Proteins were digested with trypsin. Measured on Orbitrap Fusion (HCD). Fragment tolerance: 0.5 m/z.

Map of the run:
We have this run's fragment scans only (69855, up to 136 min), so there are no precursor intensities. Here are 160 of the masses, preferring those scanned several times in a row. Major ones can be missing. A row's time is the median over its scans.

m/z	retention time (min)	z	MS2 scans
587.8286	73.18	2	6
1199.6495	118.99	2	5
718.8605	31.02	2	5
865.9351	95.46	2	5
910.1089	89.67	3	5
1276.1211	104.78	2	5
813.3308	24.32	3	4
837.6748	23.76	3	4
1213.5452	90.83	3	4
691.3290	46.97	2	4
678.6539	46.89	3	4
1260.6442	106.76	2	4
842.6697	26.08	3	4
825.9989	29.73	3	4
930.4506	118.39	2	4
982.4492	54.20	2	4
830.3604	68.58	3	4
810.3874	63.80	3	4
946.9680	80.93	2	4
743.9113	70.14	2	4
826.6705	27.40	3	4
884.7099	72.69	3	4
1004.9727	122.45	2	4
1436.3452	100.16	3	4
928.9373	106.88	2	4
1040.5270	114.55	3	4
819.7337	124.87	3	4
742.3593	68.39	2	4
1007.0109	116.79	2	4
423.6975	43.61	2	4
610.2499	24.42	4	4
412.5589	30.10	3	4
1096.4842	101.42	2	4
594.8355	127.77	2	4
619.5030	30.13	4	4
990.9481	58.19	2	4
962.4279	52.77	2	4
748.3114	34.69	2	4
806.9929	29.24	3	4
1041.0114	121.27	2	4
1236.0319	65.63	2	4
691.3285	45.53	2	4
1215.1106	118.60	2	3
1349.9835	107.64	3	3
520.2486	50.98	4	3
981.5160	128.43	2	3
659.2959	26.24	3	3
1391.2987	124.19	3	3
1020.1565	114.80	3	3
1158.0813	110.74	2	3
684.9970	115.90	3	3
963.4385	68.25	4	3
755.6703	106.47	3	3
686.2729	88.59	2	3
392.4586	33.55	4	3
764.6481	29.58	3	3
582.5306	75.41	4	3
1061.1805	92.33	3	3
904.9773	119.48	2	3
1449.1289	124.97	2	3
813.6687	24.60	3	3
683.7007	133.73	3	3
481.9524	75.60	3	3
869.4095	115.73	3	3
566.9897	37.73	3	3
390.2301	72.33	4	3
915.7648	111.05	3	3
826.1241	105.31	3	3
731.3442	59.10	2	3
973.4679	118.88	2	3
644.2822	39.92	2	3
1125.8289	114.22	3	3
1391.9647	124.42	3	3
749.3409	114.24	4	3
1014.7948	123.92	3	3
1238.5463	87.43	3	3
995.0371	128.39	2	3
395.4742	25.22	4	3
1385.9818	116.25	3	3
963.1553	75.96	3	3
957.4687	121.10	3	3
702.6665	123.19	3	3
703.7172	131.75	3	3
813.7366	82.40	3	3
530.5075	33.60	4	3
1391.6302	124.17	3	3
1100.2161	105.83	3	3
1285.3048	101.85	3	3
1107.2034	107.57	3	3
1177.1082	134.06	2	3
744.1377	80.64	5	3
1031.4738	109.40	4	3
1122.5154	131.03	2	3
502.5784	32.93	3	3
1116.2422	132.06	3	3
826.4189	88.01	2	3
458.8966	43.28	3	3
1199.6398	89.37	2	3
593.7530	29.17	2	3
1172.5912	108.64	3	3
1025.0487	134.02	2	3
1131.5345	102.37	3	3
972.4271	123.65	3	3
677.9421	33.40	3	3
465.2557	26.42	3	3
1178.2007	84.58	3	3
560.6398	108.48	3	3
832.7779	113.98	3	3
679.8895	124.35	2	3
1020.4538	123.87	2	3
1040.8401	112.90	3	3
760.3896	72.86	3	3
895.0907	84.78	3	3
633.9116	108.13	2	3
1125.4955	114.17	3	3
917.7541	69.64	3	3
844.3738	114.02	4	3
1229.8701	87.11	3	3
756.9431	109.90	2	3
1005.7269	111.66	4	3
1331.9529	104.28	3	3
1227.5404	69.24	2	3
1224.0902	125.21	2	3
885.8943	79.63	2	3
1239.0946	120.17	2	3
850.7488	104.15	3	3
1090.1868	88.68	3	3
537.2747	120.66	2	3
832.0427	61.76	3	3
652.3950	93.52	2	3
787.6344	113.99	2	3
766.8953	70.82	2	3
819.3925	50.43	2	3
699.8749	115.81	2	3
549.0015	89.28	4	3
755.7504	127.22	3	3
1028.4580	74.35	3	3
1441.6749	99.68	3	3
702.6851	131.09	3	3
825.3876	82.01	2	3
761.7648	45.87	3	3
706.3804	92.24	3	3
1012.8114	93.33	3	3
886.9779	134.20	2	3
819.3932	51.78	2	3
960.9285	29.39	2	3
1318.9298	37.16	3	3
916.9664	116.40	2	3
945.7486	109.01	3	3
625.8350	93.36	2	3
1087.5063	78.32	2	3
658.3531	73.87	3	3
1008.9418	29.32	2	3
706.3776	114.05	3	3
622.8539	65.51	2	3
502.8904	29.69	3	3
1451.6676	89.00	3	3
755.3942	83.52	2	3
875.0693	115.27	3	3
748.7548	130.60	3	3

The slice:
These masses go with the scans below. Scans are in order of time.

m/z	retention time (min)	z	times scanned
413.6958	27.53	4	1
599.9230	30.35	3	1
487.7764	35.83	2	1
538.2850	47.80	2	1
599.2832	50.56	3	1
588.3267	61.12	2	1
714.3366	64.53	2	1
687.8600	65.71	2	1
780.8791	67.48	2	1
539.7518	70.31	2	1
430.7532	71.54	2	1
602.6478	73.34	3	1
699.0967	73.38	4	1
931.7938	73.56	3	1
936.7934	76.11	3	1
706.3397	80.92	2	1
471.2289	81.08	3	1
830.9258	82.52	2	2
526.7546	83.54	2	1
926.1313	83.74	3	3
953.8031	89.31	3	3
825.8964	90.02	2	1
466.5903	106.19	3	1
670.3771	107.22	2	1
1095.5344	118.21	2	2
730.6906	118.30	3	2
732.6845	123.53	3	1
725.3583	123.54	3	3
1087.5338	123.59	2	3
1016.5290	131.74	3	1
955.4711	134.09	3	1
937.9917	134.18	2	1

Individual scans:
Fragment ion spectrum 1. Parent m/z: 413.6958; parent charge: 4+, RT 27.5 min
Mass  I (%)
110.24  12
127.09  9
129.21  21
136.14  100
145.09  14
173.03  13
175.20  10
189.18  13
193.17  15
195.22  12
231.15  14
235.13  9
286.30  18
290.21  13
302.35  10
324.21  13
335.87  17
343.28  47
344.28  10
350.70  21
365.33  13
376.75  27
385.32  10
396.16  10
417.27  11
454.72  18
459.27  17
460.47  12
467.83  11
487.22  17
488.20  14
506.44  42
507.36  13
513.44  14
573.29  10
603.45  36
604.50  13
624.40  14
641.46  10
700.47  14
Peaks accounted for:
y1 +R(+14.02): 189.18
y2 +P: 286.30
y3 +G: 343.28
y4 +Y: 506.44
y5 +P: 603.45
y5++: 302.35
y6 +P: 700.47
b2 +DG: 173.03
b8-H2O++: 417.27
b9-H2O++: 467.83
a2: 145.09
imm. H: 110.24
imm. Y: 136.14
y4 isotope: 507.36
y5 isotope: 604.50
Peptide call: DGYGSPHHTPPYGPR(+14.02)
ID confidence: 90%

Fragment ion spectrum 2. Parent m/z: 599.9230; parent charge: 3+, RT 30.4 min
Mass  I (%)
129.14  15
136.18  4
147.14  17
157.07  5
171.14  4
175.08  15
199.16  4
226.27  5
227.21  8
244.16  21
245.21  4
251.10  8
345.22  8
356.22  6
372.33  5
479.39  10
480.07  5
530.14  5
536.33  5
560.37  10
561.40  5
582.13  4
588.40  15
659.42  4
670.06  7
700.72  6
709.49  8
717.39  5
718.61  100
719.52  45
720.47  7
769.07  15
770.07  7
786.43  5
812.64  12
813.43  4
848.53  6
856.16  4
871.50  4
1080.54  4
Peaks accounted for:
y1 +K: 147.14
y2 +P: 244.16
y3 +K: 372.33
y5 +SE: 588.40
y7 +EM: 848.53
y9 +CE: 1080.54
y11++ +EE: 670.06
y12++ +P: 718.61
y12+++: 479.39
y14++ +ST: 812.64
y15++ +S: 856.16
b2 +SS: 175.08
y1-H2O: 129.14
y2-H2O: 226.27
y2-NH3: 227.21
y12-H2O++: 709.49
b2-H2O: 157.07
b4-H2O: 345.22
y13++ or b14-H2O++: 769.07
Peptide call: SSSTPEECEEMSEKPK
ID confidence: 90%

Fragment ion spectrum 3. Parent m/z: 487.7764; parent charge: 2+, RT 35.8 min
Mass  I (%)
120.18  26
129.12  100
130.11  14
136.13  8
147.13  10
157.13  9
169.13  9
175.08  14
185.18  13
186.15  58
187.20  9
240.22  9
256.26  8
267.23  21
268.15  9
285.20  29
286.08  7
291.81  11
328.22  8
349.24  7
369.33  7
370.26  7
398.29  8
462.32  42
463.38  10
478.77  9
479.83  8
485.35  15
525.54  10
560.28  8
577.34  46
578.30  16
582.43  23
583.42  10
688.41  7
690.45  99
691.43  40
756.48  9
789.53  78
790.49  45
Peaks accounted for:
y1 +R: 175.08
y3 +CA: 349.24
y4 +I: 462.32
y5 +D: 577.34
y6 +L: 690.45
y7 +V: 789.53
b2 +GK: 186.15
b3 +V: 285.20
b4 +L: 398.29
y1-H2O: 157.13
y5-NH3: 560.28
b2-NH3: 169.13
b3-H2O: 267.23
a4: 370.26
a5: 485.35
p-H2O++: 478.77
y4 isotope: 463.38
y5 isotope: 578.30
y6 isotope: 691.43
y7 isotope: 790.49
Peptide call: GKVLDICAR
ID confidence: 90%

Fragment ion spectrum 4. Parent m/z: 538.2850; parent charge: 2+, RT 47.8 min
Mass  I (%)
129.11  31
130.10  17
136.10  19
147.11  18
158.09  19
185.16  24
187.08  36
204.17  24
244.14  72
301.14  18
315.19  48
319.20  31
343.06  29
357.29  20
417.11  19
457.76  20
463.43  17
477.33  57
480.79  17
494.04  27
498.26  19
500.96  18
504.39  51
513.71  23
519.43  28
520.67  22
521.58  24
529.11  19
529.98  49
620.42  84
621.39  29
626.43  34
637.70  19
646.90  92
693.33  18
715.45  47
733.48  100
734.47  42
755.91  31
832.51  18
Peaks accounted for:
y1 +K: 147.11
y6: 620.42
y7 +L: 733.48
y8 +V: 832.51
y8++: 417.11
b2 +EN: 244.14
b3 +V: 343.06
y1-H2O: 129.11
a3: 315.19
y6 isotope: 621.39
y7 isotope: 734.47
Peptide call: ENVLSSEAVK
ID confidence: 80%
Other contenders: NEVLSSEAVK (5%)

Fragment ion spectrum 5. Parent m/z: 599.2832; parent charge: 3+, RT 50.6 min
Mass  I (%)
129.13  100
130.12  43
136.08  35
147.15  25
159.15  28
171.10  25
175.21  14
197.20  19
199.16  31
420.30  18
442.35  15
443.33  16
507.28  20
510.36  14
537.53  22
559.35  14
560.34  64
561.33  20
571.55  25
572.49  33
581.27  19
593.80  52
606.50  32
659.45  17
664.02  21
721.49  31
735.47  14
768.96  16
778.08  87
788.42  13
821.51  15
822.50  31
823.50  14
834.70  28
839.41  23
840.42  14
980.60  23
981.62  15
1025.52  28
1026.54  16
Peaks accounted for:
y1 +K: 147.15
y5: 507.28
y8 +TCK: 839.41
y8++: 420.30
y10 +GE: 1025.52
y11++ +W: 606.50
y12++ +D: 664.02
y13++ +D: 721.49
y14++ +L: 778.08
y15++ +I: 834.70
b10++: 581.27
y1-H2O: 129.13
y14-H2O++: 768.96
b10-H2O++: 572.49
a4: 442.35
imm. W: 159.15
y8 isotope: 840.42
y10 isotope: 1026.54
Peptide call: KILDDWGETCKGCAEK
ID confidence: 90%

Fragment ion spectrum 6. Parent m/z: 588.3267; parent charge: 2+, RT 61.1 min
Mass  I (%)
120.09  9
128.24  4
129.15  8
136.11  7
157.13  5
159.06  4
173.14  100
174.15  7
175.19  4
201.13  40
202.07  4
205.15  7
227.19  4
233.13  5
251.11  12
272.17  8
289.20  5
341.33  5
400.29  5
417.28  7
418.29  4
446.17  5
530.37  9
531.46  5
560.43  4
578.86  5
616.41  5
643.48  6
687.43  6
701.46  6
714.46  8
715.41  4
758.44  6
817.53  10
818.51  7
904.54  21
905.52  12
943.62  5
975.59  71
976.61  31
Peaks accounted for:
y3 +AAK: 289.20
y4 +Q: 417.28
y5 +L: 530.37
y6 +L: 643.48
y7 +A: 714.46
y8 +C: 817.53
y9 +S: 904.54
y10 +A: 975.59
b2 +TV: 201.13
b3 +A: 272.17
y1-H2O: 129.15
y4-NH3: 400.29
b4-H2O: 341.33
a2: 173.14
y7 isotope: 715.41
y8 isotope: 818.51
y9 isotope: 905.52
y10 isotope: 976.61
Peptide call: TVASCALLQAAK
ID confidence: 90%

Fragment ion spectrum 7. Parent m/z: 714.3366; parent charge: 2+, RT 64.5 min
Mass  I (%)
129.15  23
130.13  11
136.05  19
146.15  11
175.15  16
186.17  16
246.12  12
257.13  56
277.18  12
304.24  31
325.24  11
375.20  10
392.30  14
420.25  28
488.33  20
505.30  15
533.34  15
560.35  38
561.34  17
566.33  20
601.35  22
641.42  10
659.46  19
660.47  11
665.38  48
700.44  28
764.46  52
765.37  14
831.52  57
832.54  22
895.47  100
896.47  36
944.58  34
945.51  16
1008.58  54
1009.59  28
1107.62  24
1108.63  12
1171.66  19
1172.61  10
Peaks accounted for:
y1 +R: 175.15
y2 +E: 304.24
y4 +M(+15.99)D: 566.33
y5 +V: 665.38
y6 +V: 764.46
y7 +M: 895.47
y8 +L: 1008.58
y9 +Y: 1171.66
b2 +AG: 129.15
b3 +Q: 257.13
b4 +Y: 420.25
b5 +L: 533.34
b9: 1009.59
y10-H2O++: 641.42
b10-NH3: 1107.62
a4: 392.30
imm. Y: 136.05
y6 isotope: 765.37
y7 isotope: 896.47
b10-NH3 isotope: 1108.63
y9 isotope: 1172.61
Peptide call: AGQYLMVVM(+15.99)DER
ID confidence: 99%

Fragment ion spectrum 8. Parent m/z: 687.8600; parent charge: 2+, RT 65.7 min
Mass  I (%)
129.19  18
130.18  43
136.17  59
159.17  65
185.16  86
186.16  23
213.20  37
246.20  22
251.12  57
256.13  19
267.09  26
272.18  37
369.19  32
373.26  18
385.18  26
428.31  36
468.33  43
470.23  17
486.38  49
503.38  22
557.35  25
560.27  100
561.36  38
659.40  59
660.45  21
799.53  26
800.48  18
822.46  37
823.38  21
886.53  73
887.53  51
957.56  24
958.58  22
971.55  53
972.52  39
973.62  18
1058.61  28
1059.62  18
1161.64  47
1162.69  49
Peaks accounted for:
y2 +PR: 272.18
y4 +GV: 428.31
y5 +E: 557.35
y7 +IE: 799.53
y8 +S: 886.53
y9 +A: 957.56
y10 +T: 1058.61
y11 +C: 1161.64
b2 +VL: 213.20
b5-H2O: 470.23
a2: 185.16
y8 isotope: 887.53
y10 isotope: 1059.62
Peptide call: VLCTASIEEGVPR selected as M+1
ID confidence: 90%

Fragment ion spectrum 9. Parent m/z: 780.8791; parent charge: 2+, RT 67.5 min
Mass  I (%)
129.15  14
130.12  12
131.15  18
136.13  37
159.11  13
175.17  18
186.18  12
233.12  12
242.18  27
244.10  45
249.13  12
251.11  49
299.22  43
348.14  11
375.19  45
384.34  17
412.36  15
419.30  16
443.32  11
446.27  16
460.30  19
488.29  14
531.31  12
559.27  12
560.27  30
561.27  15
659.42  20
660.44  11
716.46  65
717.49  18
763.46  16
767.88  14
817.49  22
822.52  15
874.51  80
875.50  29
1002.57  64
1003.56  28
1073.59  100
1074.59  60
Peaks accounted for:
y1 +R: 175.17
y3 +IM: 419.30
y6 +PAE: 716.46
y7 +T: 817.49
y8 +G: 874.51
y9 +Q: 1002.57
y10 +A: 1073.59
b3 +GGE: 244.10
b4 +M: 375.19
b5 +I: 488.29
b6 +A: 559.27
a5: 460.30
a6 or y4-NH3: 531.31
y12++ or a7: 659.42
y6 isotope: 717.49
y8 isotope: 875.50
y9 isotope: 1003.56
y10 isotope: 1074.59
Peptide call: GGEMIAQGTPAEIMR
ID confidence: 95%

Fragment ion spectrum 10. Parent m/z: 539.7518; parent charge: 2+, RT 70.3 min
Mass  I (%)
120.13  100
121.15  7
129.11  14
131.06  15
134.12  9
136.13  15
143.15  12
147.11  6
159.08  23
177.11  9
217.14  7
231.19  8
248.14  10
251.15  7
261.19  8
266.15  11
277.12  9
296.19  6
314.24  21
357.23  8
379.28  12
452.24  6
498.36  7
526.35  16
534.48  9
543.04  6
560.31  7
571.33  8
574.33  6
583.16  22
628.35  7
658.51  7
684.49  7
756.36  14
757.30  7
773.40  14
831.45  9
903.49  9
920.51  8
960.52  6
Peaks accounted for:
y1 +D: 134.12
y2 +N: 248.14
y7: 773.40
y8 +F: 920.51
b2 +TG: 159.08
b6: 571.33
b7 +L: 684.49
b8 +F: 831.45
y2-NH3: 231.19
y5-NH3: 628.35
y5-H2O++: 314.24
y7-NH3: 756.36
y8-NH3: 903.49
y9-NH3: 960.52
a2: 131.06
imm. F: 120.13
y7-NH3 isotope: 757.30
Peptide call: TGFGAHLFND
ID confidence: 99%

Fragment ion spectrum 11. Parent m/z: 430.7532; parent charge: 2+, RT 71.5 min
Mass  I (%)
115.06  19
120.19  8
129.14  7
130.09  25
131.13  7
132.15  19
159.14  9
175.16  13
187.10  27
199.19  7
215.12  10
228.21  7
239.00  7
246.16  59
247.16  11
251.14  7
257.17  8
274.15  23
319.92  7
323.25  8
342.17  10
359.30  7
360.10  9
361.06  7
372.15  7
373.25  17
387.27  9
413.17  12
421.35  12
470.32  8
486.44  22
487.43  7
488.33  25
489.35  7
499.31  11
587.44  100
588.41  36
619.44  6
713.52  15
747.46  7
Peaks accounted for:
y3 +VRV: 373.25
y4 +L: 486.44
y5 +T: 587.44
y6++ +W: 387.27
b4: 488.33
b4-H2O: 470.32
a2: 246.16
b2 or y2: 274.15
imm. W: 159.14
y4 isotope: 487.43
b4 isotope: 489.35
y5 isotope: 588.41
Peptide call: SWTLVRV
ID confidence: 99%

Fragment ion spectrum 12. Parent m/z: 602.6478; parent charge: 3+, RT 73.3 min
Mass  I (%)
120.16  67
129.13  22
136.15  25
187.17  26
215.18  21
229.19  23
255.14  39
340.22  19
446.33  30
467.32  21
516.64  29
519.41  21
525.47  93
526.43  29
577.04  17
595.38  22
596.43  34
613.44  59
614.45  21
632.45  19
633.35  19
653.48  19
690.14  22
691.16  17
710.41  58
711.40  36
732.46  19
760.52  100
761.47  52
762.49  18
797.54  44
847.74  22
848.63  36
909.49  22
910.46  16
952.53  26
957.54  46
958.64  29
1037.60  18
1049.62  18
Peaks accounted for: -
Peptide call: none found

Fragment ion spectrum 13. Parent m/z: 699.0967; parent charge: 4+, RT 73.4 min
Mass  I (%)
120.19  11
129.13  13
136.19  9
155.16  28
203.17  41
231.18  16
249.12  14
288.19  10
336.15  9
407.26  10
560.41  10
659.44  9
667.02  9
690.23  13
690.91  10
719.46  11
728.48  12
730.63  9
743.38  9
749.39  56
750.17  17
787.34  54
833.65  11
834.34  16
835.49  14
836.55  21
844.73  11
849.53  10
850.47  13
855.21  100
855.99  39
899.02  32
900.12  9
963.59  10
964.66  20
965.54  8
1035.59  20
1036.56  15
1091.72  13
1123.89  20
Peaks accounted for:
y7: 834.34
y8 +E: 963.59
y9 +K: 1091.72
y15++: 836.55
y21+++: 749.39
y24+++ +GFI: 855.21
b2 +VM: 231.18
b3 +G: 288.19
b9: 850.47
a2: 203.17
a4: 407.26
imm. F: 120.19
Peptide call: VMGFIGGTSDRPAPISDKEVDAIM(+15.99)NR selected as M+1
ID confidence: 55%
Other contenders: VMGFIGGTSDRPAPISDKEVDAIM(+15.99)N(+0.98)R (15%); VMGFIGGTSDR(+0.98)PAPISDKEVDAIM(+15.99)NR (5%); another sequence or form (25%)

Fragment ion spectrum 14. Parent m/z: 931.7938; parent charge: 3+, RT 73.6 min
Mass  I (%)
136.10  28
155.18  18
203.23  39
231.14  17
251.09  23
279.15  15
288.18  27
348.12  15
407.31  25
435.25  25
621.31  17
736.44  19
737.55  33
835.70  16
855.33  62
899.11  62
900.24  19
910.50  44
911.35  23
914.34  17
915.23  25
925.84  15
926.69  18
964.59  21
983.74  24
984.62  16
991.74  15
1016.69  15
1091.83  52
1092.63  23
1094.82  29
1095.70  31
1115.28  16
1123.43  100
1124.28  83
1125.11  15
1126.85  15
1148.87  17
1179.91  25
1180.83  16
Peaks accounted for:
y5: 621.31
y6 +D: 736.44
y8 +EV: 964.59
y9 +K: 1092.63
y16++: 915.23
y21++: 1123.43
y24+++ +GFI: 855.33
y25+++ +M: 899.11
b2 +VM: 231.14
b3 +G: 288.18
b4 +F: 435.25
a2: 203.23
a4: 407.31
p-H2O+++: 925.84
Peptide call: VMGFIGGTSDRPAPISDKEVDAIM(+15.99)N(+0.98)R
ID confidence: 85%
Other contenders: another sequence or form (15%)

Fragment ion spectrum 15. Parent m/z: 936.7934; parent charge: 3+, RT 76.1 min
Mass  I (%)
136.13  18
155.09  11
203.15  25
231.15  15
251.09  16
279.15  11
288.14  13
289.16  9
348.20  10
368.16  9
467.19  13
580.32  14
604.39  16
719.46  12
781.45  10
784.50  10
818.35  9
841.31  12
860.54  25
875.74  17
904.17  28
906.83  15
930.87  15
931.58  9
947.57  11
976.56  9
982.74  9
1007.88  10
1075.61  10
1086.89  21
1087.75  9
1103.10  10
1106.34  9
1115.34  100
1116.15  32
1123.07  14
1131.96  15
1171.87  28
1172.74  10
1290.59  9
Peaks accounted for: -
Peptide call: no peptide assigned

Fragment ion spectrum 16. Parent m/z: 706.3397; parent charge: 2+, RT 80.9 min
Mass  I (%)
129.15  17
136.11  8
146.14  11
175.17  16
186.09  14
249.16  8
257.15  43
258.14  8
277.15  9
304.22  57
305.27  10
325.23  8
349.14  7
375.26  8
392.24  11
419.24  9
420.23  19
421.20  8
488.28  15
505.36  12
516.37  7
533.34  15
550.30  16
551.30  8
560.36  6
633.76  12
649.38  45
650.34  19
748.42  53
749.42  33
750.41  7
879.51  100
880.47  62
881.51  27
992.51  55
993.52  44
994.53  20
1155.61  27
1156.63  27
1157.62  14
Relative to scan 7, this peptide measures about 15.99 Da lighter. Recurring here: scan 7's b2, b3, b4, b5, y1 and y2. Moved by the same mass: that scan's y4 to 550.30, y5 to 649.38, y6 to 748.42, y7 to 879.51, y8 to 992.51.
Peaks accounted for:
y1 +R: 175.17
y2 +E: 304.22
y3 +D: 419.24
y4 +M: 550.30
y5 +V: 649.38
y6 +V: 748.42
y7 +M: 879.51
y8 +L: 992.51
y9 +Y: 1155.61
b2 +AG: 129.15
b3 +Q: 257.15
b4 +Y: 420.23
b5 +L: 533.34
b5-NH3: 516.37
a4: 392.24
a5: 505.36
imm. Y: 136.11
y5 isotope: 650.34
y6 isotope: 749.42
y7 isotope: 880.47
Peptide call: AGQYLMVVMDER
ID confidence: 99%

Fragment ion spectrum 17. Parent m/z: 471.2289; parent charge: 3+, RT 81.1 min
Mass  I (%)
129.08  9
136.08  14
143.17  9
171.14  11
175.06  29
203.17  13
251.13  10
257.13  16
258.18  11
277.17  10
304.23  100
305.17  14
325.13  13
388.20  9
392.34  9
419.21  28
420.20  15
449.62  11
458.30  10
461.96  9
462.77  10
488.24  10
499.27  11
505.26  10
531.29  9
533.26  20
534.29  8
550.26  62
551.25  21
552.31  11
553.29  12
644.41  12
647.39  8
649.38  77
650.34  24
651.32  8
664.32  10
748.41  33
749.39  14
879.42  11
Same neutral mass as scan 16, at another charge and at about the same time. Recurring here: that scan's b5, y1, y2, y3, y4, y5, y6 and y7.
Peaks accounted for:
y1 +R: 175.06
y2 +E: 304.23
y3 +D: 419.21
y4 +M: 550.26
y5 +V: 649.38
y5++: 325.13
y6 +V: 748.41
y7 +M: 879.42
b2 +AG: 129.08
b3 +Q: 257.13
b5 +YL: 533.26
b6 +M: 664.32
b6-NH3: 647.39
a5: 505.26
imm. Y: 136.08
b5 isotope: 534.29
y4 isotope: 551.25
y5 isotope: 650.34
y6 isotope: 749.39
Peptide call: AGQYLMVVMDER
ID confidence: 99%

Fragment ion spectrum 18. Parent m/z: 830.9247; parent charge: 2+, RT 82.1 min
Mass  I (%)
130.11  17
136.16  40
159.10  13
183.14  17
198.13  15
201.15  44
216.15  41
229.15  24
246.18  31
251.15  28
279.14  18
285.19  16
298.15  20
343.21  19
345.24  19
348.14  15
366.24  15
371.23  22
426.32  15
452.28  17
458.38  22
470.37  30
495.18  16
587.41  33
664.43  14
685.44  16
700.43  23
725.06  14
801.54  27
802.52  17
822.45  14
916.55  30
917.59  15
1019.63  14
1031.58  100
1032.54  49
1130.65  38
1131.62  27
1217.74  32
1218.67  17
Peaks accounted for:
y2 +RA: 246.18
y3 +V: 345.24
y4 +L: 458.38
y5 +E: 587.41
y6 +I: 700.43
y7 +T: 801.54
y8 +D: 916.55
y9 +D: 1031.58
y10 +V: 1130.65
y11 +S: 1217.74
b2 +EV: 229.15
y12-H2O++: 664.43
b3-H2O: 298.15
b4-H2O: 426.32
a2: 201.15
y7 isotope: 802.52
y8 isotope: 917.59
y9 isotope: 1032.54
y10 isotope: 1131.62
y11 isotope: 1218.67
Peptide call: EVSQSVDDTIELVRA
ID confidence: 99%

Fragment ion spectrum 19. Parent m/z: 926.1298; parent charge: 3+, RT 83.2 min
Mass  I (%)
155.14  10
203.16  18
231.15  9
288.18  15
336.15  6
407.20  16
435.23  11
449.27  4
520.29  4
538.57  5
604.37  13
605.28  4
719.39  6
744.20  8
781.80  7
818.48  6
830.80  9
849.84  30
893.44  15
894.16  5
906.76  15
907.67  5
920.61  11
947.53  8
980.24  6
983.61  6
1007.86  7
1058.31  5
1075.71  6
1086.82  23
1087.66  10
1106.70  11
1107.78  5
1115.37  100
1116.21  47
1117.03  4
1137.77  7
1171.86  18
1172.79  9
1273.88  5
Relative to scan 14, this peptide measures about 16.99 Da lighter. Recurring here: scan 14's b2, b3 and b4. Moved by the same mass, divided by the ion's charge: that scan's y5 to 604.37, y6 to 719.39, y8 to 947.53, y9 to 1075.71, y21++ to 1115.37.
Peaks accounted for:
y5: 604.37
y6 +D: 719.39
y7 +V: 818.48
y8 +E: 947.53
y9 +K: 1075.71
y9++: 538.57
y18++: 1007.86
y19++ +T: 1058.31
y20++ +G: 1086.82
y21++ +G: 1115.37
y22++ +I: 1171.86
y24++ +GF: 1273.88
y24+++: 849.84
y25+++ +M: 893.44
b2 +VM: 231.15
b3 +G: 288.18
b4 +F: 435.23
b19++: 980.24
a2: 203.16
a4: 407.20
y16++ or b18-H2O++: 906.76
Peptide call: VMGFIGGTSDRPAPISDKEVDAIMNR
ID confidence: 99%

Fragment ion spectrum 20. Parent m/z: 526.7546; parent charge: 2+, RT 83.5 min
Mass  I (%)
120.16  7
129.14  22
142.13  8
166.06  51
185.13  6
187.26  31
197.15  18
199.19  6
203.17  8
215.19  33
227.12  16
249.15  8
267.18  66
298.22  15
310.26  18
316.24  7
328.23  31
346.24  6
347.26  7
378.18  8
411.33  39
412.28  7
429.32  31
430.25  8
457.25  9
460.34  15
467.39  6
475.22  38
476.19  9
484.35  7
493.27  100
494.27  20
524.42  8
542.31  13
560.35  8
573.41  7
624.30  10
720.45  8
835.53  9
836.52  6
Peaks accounted for:
y1 +M(+15.99): 166.06
y2 +T: 267.18
y4 +PE: 493.27
y5 +M: 624.30
b2 +LT: 215.19
b3 +L: 328.23
b4 +T: 429.32
b5 +M: 560.35
y2-H2O: 249.15
y3-H2O: 378.18
b2-H2O: 197.15
b3-H2O: 310.26
b4-H2O: 411.33
b5-H2O: 542.31
a2: 187.26
b4-H2O isotope: 412.28
b4 isotope: 430.25
y4 isotope: 494.27
Peptide call: LTLTMPETM(+15.99)
ID confidence: 99%

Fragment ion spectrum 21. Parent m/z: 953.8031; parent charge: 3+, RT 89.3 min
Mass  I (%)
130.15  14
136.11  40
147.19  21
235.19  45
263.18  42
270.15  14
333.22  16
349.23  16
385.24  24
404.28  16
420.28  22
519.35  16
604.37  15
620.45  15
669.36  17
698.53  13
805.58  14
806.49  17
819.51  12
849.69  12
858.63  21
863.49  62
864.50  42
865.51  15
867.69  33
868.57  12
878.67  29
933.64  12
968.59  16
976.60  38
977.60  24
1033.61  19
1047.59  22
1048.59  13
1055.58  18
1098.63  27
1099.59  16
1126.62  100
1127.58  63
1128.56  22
Peaks accounted for: -
Peptide call: unidentified

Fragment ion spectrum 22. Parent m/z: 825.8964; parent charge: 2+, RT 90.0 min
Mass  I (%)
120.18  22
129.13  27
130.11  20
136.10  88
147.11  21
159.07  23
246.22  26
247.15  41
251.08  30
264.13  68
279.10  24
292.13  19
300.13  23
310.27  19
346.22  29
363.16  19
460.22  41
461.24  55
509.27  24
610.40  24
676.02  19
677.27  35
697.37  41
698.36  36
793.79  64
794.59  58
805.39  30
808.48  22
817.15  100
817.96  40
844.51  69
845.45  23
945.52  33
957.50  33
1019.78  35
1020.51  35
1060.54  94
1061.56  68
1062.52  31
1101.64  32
Peaks accounted for:
y1 +K: 147.11
y2 +Y: 310.27
y4 +AQ: 509.27
y5 +T: 610.40
y6 +S: 697.37
y7 +F: 844.51
y8 +L: 957.50
y9 +C: 1060.54
b2 +QY: 292.13
b3 +A: 363.16
y1-H2O: 129.13
b3-NH3: 346.22
b4-H2O: 460.22
b4-NH3: 461.24
b6-NH3: 677.27
a2: 264.13
p-H2O++: 817.15
imm. F: 120.18
imm. Y: 136.10
y7 isotope: 845.45
y9 isotope: 1061.56
Peptide call: QYADICLFSTAQYK
ID confidence: 90%

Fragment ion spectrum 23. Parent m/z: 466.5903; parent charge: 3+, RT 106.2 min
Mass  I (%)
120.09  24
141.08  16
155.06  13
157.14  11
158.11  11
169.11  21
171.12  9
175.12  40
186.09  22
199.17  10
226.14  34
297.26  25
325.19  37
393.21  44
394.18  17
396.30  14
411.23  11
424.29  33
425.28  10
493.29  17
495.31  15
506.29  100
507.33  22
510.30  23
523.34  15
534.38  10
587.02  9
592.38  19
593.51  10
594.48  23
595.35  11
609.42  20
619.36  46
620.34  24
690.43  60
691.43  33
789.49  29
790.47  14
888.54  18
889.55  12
Peaks accounted for:
y1 +R: 175.12
y3 +CD: 393.21
y4 +I: 506.29
y5 +I: 619.36
y6 +A: 690.43
y7 +V: 789.49
y8 +V: 888.54
b2 +AN: 186.09
b5 +PGA: 411.23
b6 +V: 510.30
b7 +V: 609.42
y1-H2O: 157.14
b2-NH3: 169.11
b6-NH3: 493.29
b7-NH3: 592.38
a2 or y1-NH3: 158.11
y4 isotope: 507.33
y5 isotope: 620.34
y6 isotope: 691.43
y7 isotope: 790.47
y8 isotope: 889.55
Peptide call: ANPGAVVVAIICDR
ID confidence: 90%

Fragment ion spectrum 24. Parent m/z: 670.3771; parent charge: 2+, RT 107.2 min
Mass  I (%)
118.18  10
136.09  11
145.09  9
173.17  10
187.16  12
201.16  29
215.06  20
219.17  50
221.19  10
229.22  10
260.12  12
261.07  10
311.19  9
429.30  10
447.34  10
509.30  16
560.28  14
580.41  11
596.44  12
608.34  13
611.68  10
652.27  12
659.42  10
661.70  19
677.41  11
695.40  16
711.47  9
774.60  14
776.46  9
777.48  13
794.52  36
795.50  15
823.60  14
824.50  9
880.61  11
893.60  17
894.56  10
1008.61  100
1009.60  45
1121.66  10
Peaks accounted for:
y1 +V: 118.18
y2 +T: 219.17
y4 +DL: 447.34
b5: 509.30
b6 +V: 608.34
b7 +S: 695.40
b8 +V: 794.52
b9 +V: 893.60
b10 +D: 1008.61
b11 +L: 1121.66
y2-H2O: 201.16
y4-H2O: 429.30
b7-H2O: 677.41
b8-H2O: 776.46
b8-NH3: 777.48
a6: 580.41
p-H2O++: 661.70
b8 isotope: 795.50
b9 isotope: 894.56
b10 isotope: 1009.60
Peptide call: VPTPNVSVVDLTV
ID confidence: 99%

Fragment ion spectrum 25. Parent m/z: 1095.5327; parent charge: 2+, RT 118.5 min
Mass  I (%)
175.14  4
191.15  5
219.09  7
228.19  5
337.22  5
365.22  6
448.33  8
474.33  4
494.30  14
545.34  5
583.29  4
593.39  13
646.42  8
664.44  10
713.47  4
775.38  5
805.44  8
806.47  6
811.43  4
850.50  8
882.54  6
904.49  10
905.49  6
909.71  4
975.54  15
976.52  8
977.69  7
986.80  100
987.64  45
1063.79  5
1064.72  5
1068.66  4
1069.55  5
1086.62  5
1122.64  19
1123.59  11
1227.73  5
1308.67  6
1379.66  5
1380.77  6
Peaks accounted for:
y1 +R: 175.14
y4 +AVE: 474.33
y5 +A: 545.34
y6 +T: 646.42
y7 +E: 775.38
y8 +E: 904.49
y9 +A: 975.54
y10 +F: 1122.64
y11 +W: 1308.67
y12 +A: 1379.66
y16++: 909.71
y18++ +PG: 986.80
b2 +M(+15.99)A: 219.09
b6: 583.29
b8 +EV: 811.43
b9 +A: 882.54
b10 +W: 1068.66
a2: 191.15
p-H2O++: 1086.62
y8 isotope: 905.49
y9 isotope: 976.52
y10 isotope: 1123.59
Peptide call: M(+15.99)APGPLEVAWFAEETAAVER
ID confidence: 99%

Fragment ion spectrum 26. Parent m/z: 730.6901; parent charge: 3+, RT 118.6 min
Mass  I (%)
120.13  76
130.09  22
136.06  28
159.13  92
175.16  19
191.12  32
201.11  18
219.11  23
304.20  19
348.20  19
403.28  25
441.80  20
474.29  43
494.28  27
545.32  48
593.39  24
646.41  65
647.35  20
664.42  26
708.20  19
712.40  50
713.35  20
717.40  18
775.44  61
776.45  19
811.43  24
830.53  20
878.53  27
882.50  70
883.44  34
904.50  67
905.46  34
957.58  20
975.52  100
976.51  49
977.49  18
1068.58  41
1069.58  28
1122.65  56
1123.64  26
Same neutral mass as scan 25, at another charge and at about the same time. Shared peaks include scan 25's y1, y4, y5, y6, y7, y8, y9 and y10.
Peaks accounted for:
y1 +R: 175.16
y2 +E: 304.20
y3 +V: 403.28
y4 +A: 474.29
y5 +A: 545.32
y6 +T: 646.41
y7 +E: 775.44
y8 +E: 904.50
y9 +A: 975.52
y10 +F: 1122.65
b2 +M(+15.99)A: 219.11
b7: 712.40
b8 +V: 811.43
b9 +A: 882.50
b9++: 441.80
b10 +W: 1068.58
b13++ +FAE: 708.20
y9-H2O: 957.58
b2-H2O: 201.11
a2: 191.12
imm. F: 120.13
imm. W: 159.13
y6 isotope: 647.35
b7 isotope: 713.35
y7 isotope: 776.45
b9 isotope: 883.44
y8 isotope: 905.46
y9 isotope: 976.51
b10 isotope: 1069.58
y10 isotope: 1123.64
Peptide call: M(+15.99)APGPLEVAWFAEETAAVER
ID confidence: 99%

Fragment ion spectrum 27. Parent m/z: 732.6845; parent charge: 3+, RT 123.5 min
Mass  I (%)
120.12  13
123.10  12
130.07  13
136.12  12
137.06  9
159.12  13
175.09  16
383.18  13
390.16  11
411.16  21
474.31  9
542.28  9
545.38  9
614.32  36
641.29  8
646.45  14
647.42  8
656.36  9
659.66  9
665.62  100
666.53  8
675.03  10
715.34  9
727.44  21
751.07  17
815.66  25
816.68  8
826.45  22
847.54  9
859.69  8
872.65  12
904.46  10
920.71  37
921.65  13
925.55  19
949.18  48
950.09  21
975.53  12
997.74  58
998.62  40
Peaks accounted for: -
Peptide call: unidentified

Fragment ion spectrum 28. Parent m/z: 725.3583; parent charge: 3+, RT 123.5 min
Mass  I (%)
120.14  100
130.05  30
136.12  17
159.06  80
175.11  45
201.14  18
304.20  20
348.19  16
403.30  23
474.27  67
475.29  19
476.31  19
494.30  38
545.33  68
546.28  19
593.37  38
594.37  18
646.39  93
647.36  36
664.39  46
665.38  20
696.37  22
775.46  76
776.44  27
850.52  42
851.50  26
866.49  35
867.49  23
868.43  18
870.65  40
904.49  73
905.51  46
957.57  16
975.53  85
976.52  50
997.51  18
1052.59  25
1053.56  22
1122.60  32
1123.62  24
Relative to scan 26, the neutral mass is about 16.00 Da lighter. Recurring here: that scan's y3, y4, y5, y6, y7, y8, y9 and y10. Shifted by that mass: that scan's b7 to 696.37, b9 to 866.49, b10 to 1052.59.
Peaks accounted for:
y2 +ER: 304.20
y3 +V: 403.30
y4 +A: 474.27
y5 +A: 545.33
y6 +T: 646.39
y7 +E: 775.46
y8 +E: 904.49
y9 +A: 975.53
y10 +F: 1122.60
b7: 696.37
b9 +VA: 866.49
b10 +W: 1052.59
y9-H2O: 957.57
y1 or a2: 175.11
imm. F: 120.14
imm. W: 159.06
y4 isotope: 475.29
y5 isotope: 546.28
y6 isotope: 647.36
y7 isotope: 776.44
b9 isotope: 867.49
y8 isotope: 905.51
y9 isotope: 976.52
y10 isotope: 1123.62
Peptide call: MAPGPLEVAWFAEETAAVER
ID confidence: 99%

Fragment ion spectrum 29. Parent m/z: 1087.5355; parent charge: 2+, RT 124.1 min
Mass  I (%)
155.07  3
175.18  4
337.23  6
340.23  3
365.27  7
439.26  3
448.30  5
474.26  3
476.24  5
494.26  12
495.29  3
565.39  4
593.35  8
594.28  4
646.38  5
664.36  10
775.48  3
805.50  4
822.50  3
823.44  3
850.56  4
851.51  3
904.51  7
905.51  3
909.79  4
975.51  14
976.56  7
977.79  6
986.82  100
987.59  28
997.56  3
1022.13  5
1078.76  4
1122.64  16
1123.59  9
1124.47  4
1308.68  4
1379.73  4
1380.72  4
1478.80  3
Same neutral mass as scan 28, at another charge. Recurring here: scan 28's y4, y6, y7, y8, y9 and y10.
Peaks accounted for:
y4: 474.26
y6 +TA: 646.38
y7 +E: 775.48
y8 +E: 904.51
y9 +A: 975.51
y10 +F: 1122.64
y11 +W: 1308.68
y12 +A: 1379.73
y13 +V: 1478.80
y18++: 986.82
y19++ +A: 1022.13
b4-NH3: 340.23
p-H2O++: 1078.76
y8 isotope: 905.51
y9 isotope: 976.56
y10 isotope: 1123.59
y12 isotope: 1380.72
Peptide call: MAPGPLEVAWFAEETAAVER
ID confidence: 99%

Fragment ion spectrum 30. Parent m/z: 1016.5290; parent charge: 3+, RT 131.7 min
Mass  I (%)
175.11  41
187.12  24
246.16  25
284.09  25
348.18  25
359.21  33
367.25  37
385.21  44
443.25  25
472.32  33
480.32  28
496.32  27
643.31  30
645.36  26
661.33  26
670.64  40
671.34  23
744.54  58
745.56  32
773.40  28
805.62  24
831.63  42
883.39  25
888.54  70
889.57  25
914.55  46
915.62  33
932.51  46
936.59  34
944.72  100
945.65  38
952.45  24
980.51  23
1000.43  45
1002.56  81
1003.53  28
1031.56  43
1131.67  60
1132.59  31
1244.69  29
Peaks accounted for:
y1 +R: 175.11
y2 +A: 246.16
y3 +L: 359.21
y4 +L: 472.32
y7 +SNA: 744.54
y8 +S: 831.63
y9 +G: 888.54
y10 +N: 1002.56
y11 +E: 1131.67
y12 +I: 1244.69
b4: 443.25
b6 +FA: 661.33
b9 +ASL: 932.51
b10 +V: 1031.56
b6-H2O: 643.31
y7 isotope: 745.56
y9 isotope: 889.57
y10 isotope: 1003.53
y11 isotope: 1132.59
Peptide call: ELAEFAASLVQPGETIFIENGSSNALLAR
ID confidence: 99%

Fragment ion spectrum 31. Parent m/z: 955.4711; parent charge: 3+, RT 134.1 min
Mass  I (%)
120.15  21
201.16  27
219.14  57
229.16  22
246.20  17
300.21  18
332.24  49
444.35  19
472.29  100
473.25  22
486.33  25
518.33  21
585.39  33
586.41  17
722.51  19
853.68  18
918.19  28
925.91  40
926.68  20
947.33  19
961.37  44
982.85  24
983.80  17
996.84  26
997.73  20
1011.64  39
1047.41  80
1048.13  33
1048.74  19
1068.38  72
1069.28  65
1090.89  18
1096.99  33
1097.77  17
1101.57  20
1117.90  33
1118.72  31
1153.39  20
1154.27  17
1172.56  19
Peaks accounted for:
y2 +AR: 246.20
y4 +PE: 472.29
y5 +L: 585.39
y6 +H: 722.51
y9 +ECF: 1101.57
y10 +A: 1172.56
y15++: 853.68
y16++ +E: 918.19
y17++ +E: 982.85
y19++ +NG: 1068.38
y20++ +V: 1117.90
y21++ +A: 1153.39
b2 +FA: 219.14
b3 +I: 332.24
b18++: 947.33
y2-NH3: 229.16
b2-H2O: 201.16
imm. F: 120.15
y4 isotope: 473.25
Peptide call: FAIIDAVNGEEYLSGLAECFHLPEAR
ID confidence: 90%

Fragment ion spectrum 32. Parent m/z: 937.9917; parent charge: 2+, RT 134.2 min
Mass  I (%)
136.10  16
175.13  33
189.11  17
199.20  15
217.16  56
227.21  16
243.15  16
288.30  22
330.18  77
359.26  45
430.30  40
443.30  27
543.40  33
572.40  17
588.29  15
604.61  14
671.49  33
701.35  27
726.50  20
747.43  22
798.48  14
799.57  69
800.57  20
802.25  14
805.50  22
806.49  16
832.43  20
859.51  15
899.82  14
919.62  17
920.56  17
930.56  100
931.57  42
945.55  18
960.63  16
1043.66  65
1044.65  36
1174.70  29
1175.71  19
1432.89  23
Peaks accounted for:
y1 +R: 175.13
y2 +L: 288.30
y3 +A: 359.26
y4 +A: 430.30
y5 +L: 543.40
y6 +Q: 671.49
y7 +Q: 799.57
y8 +M: 930.56
y9 +L: 1043.66
y10 +M: 1174.70
y12 +EE: 1432.89
b2 +SE: 217.16
b3 +L: 330.18
b4 +I: 443.30
b5 +E: 572.40
b6 +E: 701.35
b7 +M: 832.43
b8 +L: 945.55
b2-H2O: 199.20
a2: 189.11
y7 isotope: 800.57
y8 isotope: 931.57
y9 isotope: 1044.65
y10 isotope: 1175.71
Peptide call: SELIEEMLMQQLAALR
ID confidence: 99%

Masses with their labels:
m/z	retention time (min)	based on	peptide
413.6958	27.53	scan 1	DGYGSPHHTPPYGPR(+14.02)
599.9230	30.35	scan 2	SSSTPEECEEMSEKPK
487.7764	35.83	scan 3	GKVLDICAR
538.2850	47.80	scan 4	ENVLSSEAVK (uncertain)
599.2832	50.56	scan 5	KILDDWGETCKGCAEK
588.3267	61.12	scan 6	TVASCALLQAAK
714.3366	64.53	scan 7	AGQYLMVVM(+15.99)DER
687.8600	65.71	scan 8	VLCTASIEEGVPR selected as M+1
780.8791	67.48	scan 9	GGEMIAQGTPAEIMR
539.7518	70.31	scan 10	TGFGAHLFND
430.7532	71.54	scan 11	SWTLVRV
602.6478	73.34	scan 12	unassigned
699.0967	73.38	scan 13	VMGFIGGTSDRPAPISDKEVDAIM(+15.99)NR selected as M+1 (uncertain)
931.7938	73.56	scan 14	VMGFIGGTSDRPAPISDKEVDAIM(+15.99)N(+0.98)R
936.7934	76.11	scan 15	unassigned
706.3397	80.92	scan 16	AGQYLMVVMDER
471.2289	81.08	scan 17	AGQYLMVVMDER
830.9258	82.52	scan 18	EVSQSVDDTIELVRA
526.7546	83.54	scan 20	LTLTMPETM(+15.99)
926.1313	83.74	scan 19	VMGFIGGTSDRPAPISDKEVDAIMNR
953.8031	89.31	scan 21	unassigned
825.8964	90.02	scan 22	QYADICLFSTAQYK
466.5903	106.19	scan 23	ANPGAVVVAIICDR
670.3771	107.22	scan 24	VPTPNVSVVDLTV
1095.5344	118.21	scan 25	M(+15.99)APGPLEVAWFAEETAAVER
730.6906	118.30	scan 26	M(+15.99)APGPLEVAWFAEETAAVER
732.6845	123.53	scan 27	unassigned
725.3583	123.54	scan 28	MAPGPLEVAWFAEETAAVER
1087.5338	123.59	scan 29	MAPGPLEVAWFAEETAAVER
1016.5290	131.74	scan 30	ELAEFAASLVQPGETIFIENGSSNALLAR
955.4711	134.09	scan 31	FAIIDAVNGEEYLSGLAECFHLPEAR
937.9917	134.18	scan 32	SELIEEMLMQQLAALR